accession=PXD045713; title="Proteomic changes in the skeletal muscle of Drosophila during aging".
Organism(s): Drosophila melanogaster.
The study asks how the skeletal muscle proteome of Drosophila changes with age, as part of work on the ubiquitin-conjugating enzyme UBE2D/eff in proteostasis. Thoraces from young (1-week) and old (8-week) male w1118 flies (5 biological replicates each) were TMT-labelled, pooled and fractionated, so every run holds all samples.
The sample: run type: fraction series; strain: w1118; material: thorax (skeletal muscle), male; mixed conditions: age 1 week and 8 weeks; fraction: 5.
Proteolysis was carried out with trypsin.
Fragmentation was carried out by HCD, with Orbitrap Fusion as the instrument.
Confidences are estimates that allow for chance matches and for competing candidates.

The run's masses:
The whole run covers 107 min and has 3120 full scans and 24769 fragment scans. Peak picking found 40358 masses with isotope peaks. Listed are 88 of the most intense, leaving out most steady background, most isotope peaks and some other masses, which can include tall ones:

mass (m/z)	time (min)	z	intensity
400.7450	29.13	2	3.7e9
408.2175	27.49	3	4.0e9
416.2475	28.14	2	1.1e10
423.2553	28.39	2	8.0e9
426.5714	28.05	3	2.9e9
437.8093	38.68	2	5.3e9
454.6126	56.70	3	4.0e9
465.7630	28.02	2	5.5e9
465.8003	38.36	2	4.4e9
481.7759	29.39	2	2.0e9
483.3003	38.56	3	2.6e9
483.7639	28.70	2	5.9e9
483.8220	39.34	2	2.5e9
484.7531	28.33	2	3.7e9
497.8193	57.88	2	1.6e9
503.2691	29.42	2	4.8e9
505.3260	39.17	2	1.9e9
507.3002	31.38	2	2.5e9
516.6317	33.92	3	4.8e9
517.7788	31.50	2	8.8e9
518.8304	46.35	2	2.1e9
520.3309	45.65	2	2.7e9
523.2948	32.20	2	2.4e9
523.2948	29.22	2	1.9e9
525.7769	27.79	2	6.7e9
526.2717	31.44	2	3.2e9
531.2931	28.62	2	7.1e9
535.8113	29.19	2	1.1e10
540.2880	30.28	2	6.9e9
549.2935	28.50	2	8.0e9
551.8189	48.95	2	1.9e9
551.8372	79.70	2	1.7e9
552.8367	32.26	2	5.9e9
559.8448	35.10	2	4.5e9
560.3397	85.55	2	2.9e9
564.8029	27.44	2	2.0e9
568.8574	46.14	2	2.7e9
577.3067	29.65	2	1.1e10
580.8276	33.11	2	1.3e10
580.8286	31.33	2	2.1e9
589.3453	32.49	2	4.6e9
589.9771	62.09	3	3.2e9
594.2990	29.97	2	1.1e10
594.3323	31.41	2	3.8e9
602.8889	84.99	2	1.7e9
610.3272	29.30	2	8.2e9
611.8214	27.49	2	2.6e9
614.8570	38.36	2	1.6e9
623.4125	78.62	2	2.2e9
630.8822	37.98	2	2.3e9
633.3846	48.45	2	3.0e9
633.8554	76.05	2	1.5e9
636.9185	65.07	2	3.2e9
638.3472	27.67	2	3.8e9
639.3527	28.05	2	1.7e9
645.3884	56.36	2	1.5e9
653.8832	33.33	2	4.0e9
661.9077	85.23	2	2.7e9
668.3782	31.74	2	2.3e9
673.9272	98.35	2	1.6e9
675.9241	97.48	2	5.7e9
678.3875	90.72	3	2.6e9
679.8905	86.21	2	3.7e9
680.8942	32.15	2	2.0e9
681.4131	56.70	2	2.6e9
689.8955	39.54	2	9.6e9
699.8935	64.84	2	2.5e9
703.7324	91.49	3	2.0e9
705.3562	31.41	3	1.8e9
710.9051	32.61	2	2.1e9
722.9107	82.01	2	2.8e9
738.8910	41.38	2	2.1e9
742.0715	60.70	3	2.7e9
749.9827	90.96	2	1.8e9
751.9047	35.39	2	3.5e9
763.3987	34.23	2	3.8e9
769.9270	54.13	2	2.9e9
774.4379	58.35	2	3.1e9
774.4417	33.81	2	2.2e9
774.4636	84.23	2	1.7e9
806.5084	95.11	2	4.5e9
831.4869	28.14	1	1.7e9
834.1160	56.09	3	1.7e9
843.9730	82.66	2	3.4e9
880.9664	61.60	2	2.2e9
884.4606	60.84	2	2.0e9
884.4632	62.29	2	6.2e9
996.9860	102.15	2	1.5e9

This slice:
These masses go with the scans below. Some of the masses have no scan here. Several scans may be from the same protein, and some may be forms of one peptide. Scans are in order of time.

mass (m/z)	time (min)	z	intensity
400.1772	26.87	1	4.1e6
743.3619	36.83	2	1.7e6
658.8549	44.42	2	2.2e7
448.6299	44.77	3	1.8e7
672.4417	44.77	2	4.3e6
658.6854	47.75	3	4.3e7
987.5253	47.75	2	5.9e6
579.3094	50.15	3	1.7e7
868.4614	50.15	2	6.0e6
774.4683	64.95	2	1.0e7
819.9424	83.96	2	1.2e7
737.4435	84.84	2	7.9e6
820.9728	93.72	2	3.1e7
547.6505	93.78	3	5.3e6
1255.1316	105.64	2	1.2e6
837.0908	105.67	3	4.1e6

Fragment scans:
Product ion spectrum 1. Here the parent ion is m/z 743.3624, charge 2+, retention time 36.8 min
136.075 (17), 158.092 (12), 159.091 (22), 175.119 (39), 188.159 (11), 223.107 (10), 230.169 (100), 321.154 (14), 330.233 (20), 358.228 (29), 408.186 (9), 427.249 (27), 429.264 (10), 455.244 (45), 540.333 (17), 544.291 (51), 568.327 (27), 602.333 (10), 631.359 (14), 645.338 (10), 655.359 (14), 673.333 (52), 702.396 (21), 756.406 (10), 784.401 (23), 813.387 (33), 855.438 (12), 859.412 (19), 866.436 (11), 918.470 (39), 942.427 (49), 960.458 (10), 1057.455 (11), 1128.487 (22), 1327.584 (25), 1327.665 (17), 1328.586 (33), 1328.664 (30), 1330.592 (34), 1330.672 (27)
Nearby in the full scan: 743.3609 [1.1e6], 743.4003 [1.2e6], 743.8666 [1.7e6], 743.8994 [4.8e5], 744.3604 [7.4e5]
Possible identities:
1) (+229.16)-QADEWTTSYR (prob. 99%)
Assigned peaks: 136.075 = Y immonium | 158.092 = y1-NH3 | 159.091 = W immonium | 175.119 = y1 | 230.169 = cleaved tag | 321.154 = y2-NH3 | 330.233 = a1 | 358.228 = b1 | 408.186 = y3-NH3 | 429.264 = b2 | 544.291 = b3 | 645.338 = a4 | 673.333 = b4 | 813.387 = y6 | 859.412 = b5 | 942.427 = y7 | 960.458 = b6 | 1057.455 = y8 | 1128.487 = y9

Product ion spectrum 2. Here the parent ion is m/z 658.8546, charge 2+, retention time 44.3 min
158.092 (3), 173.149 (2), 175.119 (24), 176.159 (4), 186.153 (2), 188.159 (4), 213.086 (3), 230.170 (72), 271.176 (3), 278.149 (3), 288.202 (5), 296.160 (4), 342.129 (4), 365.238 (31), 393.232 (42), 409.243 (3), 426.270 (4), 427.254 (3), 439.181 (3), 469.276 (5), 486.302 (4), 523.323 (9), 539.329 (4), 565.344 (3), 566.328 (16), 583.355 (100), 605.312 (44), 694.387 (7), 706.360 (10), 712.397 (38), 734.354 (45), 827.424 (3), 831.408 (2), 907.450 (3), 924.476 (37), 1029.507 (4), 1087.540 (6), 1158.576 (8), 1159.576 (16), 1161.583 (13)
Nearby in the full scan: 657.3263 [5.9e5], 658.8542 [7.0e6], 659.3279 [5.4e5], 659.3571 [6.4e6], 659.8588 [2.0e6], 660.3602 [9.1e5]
Possible identities:
1) (+229.16)-YPDEPPTLR (prob. 99%)
Assigned peaks: 158.092 = y1-NH3 | 175.119 = y1 | 213.086 = int. PD | 230.170 = cleaved tag | 271.176 = y2-NH3 | 278.149 = int. PPT-H2O | 288.202 = y2 | 296.160 = int. PPT | 342.129 = int. PDE | 365.238 = a1 | 393.232 = b1 | 409.243 = int. PPTL | 439.181 = int. PDEP | 469.276 = y4-NH3 | 486.302 = y4 | 565.344 = y5-H2O | 566.328 = y5-NH3 | 583.355 = y5 | 605.312 = b3 | 694.387 = y6-H2O | 706.360 = a4 | 712.397 = y6 | 734.354 = b4 | 827.424 = y7 | 831.408 = b5 | 907.450 = y8-NH3 | 924.476 = y8 | 1029.507 = b7

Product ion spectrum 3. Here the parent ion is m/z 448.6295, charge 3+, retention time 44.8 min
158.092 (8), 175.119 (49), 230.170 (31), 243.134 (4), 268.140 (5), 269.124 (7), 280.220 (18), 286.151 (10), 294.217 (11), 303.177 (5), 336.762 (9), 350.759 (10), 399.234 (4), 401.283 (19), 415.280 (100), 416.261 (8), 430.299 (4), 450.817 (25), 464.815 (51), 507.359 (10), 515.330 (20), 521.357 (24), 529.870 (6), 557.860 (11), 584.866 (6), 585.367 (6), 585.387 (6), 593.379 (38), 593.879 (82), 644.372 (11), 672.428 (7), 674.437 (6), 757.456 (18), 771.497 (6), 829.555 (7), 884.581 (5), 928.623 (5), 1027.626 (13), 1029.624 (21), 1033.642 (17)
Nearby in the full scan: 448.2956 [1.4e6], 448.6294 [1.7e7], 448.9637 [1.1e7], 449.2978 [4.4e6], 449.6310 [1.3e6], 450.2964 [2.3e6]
Possible identities:
1) (+229.16)-K(+229.16)LEVLQR (prob. 99%)
Assigned peaks: 158.092 = y1-NH3 | 175.119 = y1 | 230.170 = cleaved tag | 243.134 = int. LE | 286.151 = y2-NH3 | 294.217 = b1++ | 303.177 = y2 | 350.759 = b2++ | 399.234 = y3-NH3 | 415.280 = b3++ | 416.261 = y3 | 464.815 = b4++ | 515.330 = y4 | 521.357 = b5++ | 585.387 = b6++ | 644.372 = y5 | 757.456 = y6 | 829.555 = b3 | 928.623 = b4

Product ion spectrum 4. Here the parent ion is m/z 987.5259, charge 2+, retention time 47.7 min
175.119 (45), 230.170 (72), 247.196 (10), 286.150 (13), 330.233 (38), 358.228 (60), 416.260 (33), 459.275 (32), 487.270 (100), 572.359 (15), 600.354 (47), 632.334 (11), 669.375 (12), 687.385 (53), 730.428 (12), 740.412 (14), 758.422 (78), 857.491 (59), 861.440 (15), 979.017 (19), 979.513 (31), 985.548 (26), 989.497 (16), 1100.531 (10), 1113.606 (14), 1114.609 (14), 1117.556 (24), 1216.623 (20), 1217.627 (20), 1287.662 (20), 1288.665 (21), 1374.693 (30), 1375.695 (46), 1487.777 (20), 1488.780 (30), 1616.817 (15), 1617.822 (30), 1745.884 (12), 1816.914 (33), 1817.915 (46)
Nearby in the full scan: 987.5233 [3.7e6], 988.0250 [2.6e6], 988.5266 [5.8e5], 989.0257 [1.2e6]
Possible identities:
1) (+229.16)-QELSAVQQTQSELQR (prob. 99%)
Assigned peaks: 175.119 = y1 | 230.170 = cleaved tag | 286.150 = y2-NH3 | 330.233 = a1 | 358.228 = b1 | 416.260 = y3 | 459.275 = a2 | 487.270 = b2 | 572.359 = a3 | 600.354 = b3 | 632.334 = y5 | 669.375 = b4-H2O | 687.385 = b4 | 730.428 = a5 | 740.412 = b5-H2O | 758.422 = b5 | 857.491 = b6 | 861.440 = y7 | 979.017 = parent-NH3++ | 979.513 = parent-NH3++ isotope | 985.548 = b7 | 989.497 = y8 | 1100.531 = y9-NH3 | 1113.606 = b8 | 1114.609 = b8 isotope | 1117.556 = y9 | 1216.623 = y10 | 1217.627 = y10 isotope | 1287.662 = y11 | 1288.665 = y11 isotope | 1374.693 = y12 | 1375.695 = y12 isotope | 1487.777 = y13 | 1488.780 = y13 isotope | 1616.817 = y14

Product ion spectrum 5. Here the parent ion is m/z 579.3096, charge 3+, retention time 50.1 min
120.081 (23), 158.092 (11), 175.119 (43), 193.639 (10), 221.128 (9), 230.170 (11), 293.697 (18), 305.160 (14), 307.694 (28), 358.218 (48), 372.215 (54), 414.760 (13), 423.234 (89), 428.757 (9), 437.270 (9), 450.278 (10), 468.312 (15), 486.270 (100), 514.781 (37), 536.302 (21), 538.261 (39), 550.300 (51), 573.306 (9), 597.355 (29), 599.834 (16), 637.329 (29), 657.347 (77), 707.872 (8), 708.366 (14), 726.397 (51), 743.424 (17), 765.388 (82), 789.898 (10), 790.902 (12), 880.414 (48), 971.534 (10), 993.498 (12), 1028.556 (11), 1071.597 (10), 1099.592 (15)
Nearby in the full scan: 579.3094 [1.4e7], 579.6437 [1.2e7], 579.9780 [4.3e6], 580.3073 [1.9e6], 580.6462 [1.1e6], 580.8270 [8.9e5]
Possible identities:
1) (+229.16)-RVEEIDGAVDTFR (prob. 99%)
Assigned peaks: 120.081 = F immonium | 158.092 = y1-NH3 | 175.119 = y1 | 193.639 = b1++ | 230.170 = cleaved tag | 305.160 = y2-NH3 | 307.694 = b3++ | 372.215 = b4++ | 423.234 = y3 | 428.757 = b5++ | 468.312 = b2-NH3 | 486.270 = b6++ | 514.781 = b7++ | 538.261 = y4 | 550.300 = b8++ | 573.306 = parent-H2O+++ | 597.355 = b3-NH3 | 599.834 = b9++ | 637.329 = y5 | 657.347 = b10++ | 707.872 = b11++ | 708.366 = y6 | 726.397 = b4-NH3 | 743.424 = b4 | 765.388 = y7 | 880.414 = y8 | 971.534 = b6 | 993.498 = y9 | 1028.556 = b7 | 1071.597 = a8 | 1099.592 = b8

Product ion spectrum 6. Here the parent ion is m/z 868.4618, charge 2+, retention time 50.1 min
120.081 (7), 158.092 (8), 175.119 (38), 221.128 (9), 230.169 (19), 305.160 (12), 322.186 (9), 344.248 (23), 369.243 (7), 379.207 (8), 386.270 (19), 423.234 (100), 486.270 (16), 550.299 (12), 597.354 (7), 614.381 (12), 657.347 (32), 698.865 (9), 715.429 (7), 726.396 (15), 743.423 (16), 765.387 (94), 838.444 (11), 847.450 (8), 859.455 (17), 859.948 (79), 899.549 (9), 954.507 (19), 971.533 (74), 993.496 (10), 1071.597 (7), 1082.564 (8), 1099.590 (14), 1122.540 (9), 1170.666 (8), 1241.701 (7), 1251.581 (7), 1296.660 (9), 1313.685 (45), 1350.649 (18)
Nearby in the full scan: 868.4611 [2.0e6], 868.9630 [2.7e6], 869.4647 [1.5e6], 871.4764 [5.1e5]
The same neutral mass as scan 5, at another charge and at about the same time. The peaks in common include that scan's b6++, b8, b8++, b10++, y1, y3, y7 and y9.
Possible identities:
1) (+229.16)-RVEEIDGAVDTFR (prob. 99%)
Assigned peaks: 120.081 = F immonium | 158.092 = y1-NH3 | 175.119 = y1 | 230.169 = cleaved tag | 305.160 = y2-NH3 | 322.186 = y2 | 386.270 = b1 | 423.234 = y3 | 486.270 = b6++ | 550.299 = b8++ | 597.354 = b3-NH3 | 614.381 = b3 | 657.347 = b10++ | 698.865 = b11-H2O++ | 715.429 = a4 | 726.396 = b4-NH3 | 743.423 = b4 | 765.387 = y7 | 859.455 = parent-H2O++ | 859.948 = parent-NH3++ | 954.507 = b6-NH3 | 971.533 = b6 | 993.496 = y9 | 1071.597 = a8 | 1082.564 = b8-NH3 | 1099.590 = b8 | 1122.540 = y10 | 1251.581 = y11 | 1296.660 = b10-NH3 | 1313.685 = b10 | 1350.649 = y12

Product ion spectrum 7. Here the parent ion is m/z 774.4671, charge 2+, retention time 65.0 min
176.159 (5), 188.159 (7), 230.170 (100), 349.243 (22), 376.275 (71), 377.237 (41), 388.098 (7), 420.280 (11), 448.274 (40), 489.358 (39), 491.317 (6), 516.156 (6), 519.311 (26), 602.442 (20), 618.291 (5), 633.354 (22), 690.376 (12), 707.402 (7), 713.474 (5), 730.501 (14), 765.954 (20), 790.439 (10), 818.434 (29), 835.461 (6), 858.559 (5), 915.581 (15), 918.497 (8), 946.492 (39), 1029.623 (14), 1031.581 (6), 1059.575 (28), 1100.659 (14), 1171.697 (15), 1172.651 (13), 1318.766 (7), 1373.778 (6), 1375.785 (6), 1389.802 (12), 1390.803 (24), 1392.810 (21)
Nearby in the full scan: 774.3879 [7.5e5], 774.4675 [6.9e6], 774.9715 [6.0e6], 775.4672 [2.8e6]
Possible identities:
1) (+229.16)-FAANGQQLIK(+229.16) (prob. 99%)
Assigned peaks: 230.170 = cleaved tag | 349.243 = a1 | 376.275 = y1 | 377.237 = b1 | 420.280 = a2 | 448.274 = b2 | 489.358 = y2 | 491.317 = a3 | 519.311 = b3 | 602.442 = y3 | 633.354 = b4 | 690.376 = b5 | 713.474 = y4-NH3 | 730.501 = y4 | 765.954 = parent-NH3++ | 790.439 = a6 | 818.434 = b6 | 858.559 = y5 | 915.581 = y6 | 918.497 = a7 | 946.492 = b7 | 1029.623 = y7 | 1031.581 = a8 | 1059.575 = b8 | 1100.659 = y8 | 1171.697 = y9 | 1172.651 = b9

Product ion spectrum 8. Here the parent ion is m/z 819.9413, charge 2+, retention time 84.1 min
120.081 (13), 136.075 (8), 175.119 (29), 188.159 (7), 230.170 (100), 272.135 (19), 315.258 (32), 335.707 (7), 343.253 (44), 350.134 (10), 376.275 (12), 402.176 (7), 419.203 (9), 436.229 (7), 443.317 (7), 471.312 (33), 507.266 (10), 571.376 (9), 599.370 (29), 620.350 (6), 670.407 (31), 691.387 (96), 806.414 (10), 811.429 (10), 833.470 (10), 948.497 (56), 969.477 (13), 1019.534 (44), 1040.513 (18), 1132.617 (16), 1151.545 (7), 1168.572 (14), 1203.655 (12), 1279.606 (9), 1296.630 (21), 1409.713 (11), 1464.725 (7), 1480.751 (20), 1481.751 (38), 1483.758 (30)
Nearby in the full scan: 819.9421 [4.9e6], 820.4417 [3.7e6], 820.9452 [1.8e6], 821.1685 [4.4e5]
Possible identities:
1) (+229.16)-LQQAYDALAFNR (prob. 99%)
Assigned peaks: 120.081 = F immonium | 136.075 = Y immonium | 175.119 = y1 | 230.170 = cleaved tag | 272.135 = y2-NH3 | 315.258 = a1 | 343.253 = b1 | 350.134 = int. AYD | 419.203 = y3-NH3 | 436.229 = y3 | 443.317 = a2 | 471.312 = b2 | 507.266 = y4 | 571.376 = a3 | 599.370 = b3 | 620.350 = y5 | 670.407 = b4 | 691.387 = y6 | 806.414 = y7 | 811.429 = parent-NH3++ | 833.470 = b5 | 948.497 = b6 | 969.477 = y8 | 1019.534 = b7 | 1040.513 = y9 | 1132.617 = b8 | 1151.545 = y10-NH3 | 1168.572 = y10 | 1203.655 = b9 | 1279.606 = y11-NH3 | 1296.630 = y11

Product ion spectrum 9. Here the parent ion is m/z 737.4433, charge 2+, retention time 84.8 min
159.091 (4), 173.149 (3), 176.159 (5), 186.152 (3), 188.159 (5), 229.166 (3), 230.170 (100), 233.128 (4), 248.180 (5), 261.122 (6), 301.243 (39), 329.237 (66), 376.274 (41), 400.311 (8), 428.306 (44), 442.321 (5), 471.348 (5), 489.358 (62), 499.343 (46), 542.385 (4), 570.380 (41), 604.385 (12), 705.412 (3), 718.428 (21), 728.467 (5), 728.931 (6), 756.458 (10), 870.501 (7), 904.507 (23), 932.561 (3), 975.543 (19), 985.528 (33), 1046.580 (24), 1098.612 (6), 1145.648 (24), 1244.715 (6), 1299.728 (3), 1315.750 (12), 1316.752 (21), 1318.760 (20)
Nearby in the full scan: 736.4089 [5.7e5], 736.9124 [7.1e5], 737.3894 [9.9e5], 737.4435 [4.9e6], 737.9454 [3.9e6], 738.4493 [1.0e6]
Possible identities:
1) (+229.16)-VVAAWNDLK(+229.16) (prob. 99%)
Assigned peaks: 159.091 = W immonium | 230.170 = cleaved tag | 301.243 = a1 | 329.237 = b1 | 376.274 = y1 | 400.311 = a2 | 428.306 = b2 | 471.348 = a3 | 489.358 = y2 | 499.343 = b3 | 542.385 = a4 | 570.380 = b4 | 604.385 = y3 | 718.428 = y4 | 728.467 = a5 | 728.931 = parent-NH3++ | 756.458 = b5 | 870.501 = b6 | 904.507 = y5 | 975.543 = y6 | 985.528 = b7 | 1046.580 = y7 | 1098.612 = b8 | 1145.648 = y8

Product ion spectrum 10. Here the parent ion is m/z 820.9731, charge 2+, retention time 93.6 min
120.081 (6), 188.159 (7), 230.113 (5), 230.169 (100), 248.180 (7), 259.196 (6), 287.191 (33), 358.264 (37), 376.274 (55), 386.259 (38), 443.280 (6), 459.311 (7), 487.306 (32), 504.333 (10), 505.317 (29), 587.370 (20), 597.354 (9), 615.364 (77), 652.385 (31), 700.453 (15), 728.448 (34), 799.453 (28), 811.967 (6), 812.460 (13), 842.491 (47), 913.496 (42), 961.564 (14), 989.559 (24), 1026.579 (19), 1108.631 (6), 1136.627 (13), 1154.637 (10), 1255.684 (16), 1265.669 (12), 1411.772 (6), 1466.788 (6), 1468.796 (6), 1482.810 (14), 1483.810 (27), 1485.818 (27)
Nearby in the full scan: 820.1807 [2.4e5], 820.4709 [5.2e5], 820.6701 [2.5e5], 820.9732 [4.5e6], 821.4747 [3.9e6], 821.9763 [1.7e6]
Possible identities:
1) (+229.16)-GVTQINFFEK(+229.16) (prob. 99%)
Assigned peaks: 120.081 = F immonium | 230.113 = int. TQ | 230.169 = cleaved tag | 259.196 = a1 | 287.191 = b1 | 358.264 = a2 | 376.274 = y1 | 386.259 = b2 | 459.311 = a3 | 487.306 = b3 | 505.317 = y2 | 587.370 = a4 | 597.354 = b4-H2O | 615.364 = b4 | 652.385 = y3 | 700.453 = a5 | 728.448 = b5 | 799.453 = y4 | 811.967 = parent-H2O++ | 812.460 = parent-NH3++ | 842.491 = b6 | 913.496 = y5 | 961.564 = a7 | 989.559 = b7 | 1026.579 = y6 | 1108.631 = a8 | 1136.627 = b8 | 1154.637 = y7 | 1255.684 = y8 | 1265.669 = b9

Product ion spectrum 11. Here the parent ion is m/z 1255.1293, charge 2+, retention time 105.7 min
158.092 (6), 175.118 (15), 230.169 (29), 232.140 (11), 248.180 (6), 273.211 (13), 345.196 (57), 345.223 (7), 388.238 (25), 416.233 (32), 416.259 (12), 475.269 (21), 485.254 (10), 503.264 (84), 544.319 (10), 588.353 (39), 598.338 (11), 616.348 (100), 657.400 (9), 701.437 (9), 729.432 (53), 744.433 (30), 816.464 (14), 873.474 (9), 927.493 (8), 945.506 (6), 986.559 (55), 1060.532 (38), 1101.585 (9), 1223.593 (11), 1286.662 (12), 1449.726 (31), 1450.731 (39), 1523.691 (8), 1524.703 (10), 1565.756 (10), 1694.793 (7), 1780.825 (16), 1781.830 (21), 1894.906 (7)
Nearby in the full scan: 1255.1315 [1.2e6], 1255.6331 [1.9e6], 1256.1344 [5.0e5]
Possible identities:
1) (+229.16)-DASLISEDYGQDLESIQALGR (prob. 99%)
Assigned peaks: 158.092 = y1-NH3 | 175.118 = y1 | 230.169 = cleaved tag | 232.140 = y2 | 345.196 = b1 | 345.223 = y3 | 388.238 = a2 | 416.233 = b2 | 416.259 = y4 | 475.269 = a3 | 485.254 = b3-H2O | 503.264 = b3 | 544.319 = y5 | 588.353 = a4 | 598.338 = b4-H2O | 616.348 = b4 | 657.400 = y6 | 701.437 = a5 | 729.432 = b5 | 744.433 = y7 | 816.464 = b6 | 873.474 = y8 | 927.493 = b7-H2O | 945.506 = b7 | 986.559 = y9 | 1060.532 = b8 | 1101.585 = y10 | 1223.593 = b9 | 1286.662 = y12 | 1449.726 = y13 | 1450.731 = y13 isotope | 1523.691 = b12 | 1524.703 = b12 isotope | 1780.825 = y16 | 1781.830 = y16 isotope

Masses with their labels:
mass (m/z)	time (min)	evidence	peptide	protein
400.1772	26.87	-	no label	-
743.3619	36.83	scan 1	(+229.16)-QADEWTTSYR	nahoda
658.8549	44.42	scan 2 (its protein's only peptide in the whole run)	(+229.16)-YPDEPPTLR	Uev1A (rests on one peptide)
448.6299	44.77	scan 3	(+229.16)-K(+229.16)LEVLQR	kst
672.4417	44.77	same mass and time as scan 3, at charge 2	(+229.16)-K(+229.16)LEVLQR	kst
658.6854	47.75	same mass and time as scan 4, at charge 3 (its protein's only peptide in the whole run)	(+229.16)-QELSAVQQTQSELQR	alt (rests on one peptide)
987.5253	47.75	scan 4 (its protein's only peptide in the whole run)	(+229.16)-QELSAVQQTQSELQR	alt (rests on one peptide)
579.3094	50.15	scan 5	(+229.16)-RVEEIDGAVDTFR	kst
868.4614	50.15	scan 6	(+229.16)-RVEEIDGAVDTFR	kst
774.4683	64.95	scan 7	(+229.16)-FAANGQQLIK(+229.16)	kst
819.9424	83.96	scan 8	(+229.16)-LQQAYDALAFNR	kst
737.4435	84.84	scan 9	(+229.16)-VVAAWNDLK(+229.16)	kst
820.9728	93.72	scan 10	(+229.16)-GVTQINFFEK(+229.16)	nahoda
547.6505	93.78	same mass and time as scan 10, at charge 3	(+229.16)-GVTQINFFEK(+229.16)	nahoda
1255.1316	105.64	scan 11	(+229.16)-DASLISEDYGQDLESIQALGR	kst
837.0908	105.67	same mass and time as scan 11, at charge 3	(+229.16)-DASLISEDYGQDLESIQALGR	kst

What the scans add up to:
- Scans 1 and 10: 2 peptides of Nahoda protein (nahoda, Q9GP66). These scans cover residues 146-155 and 720-729 of its 1335 residues.
- Scans 3, 5, 6, 7, 8, 9 and 11: 6 peptides of Karst, isoform E (kst, A8JNJ6). These scans cover residues 1080-1092, 2059-2067, 2930-2941, 3187-3193, 3378-3398 and 3523-3532 of its 4337 residues.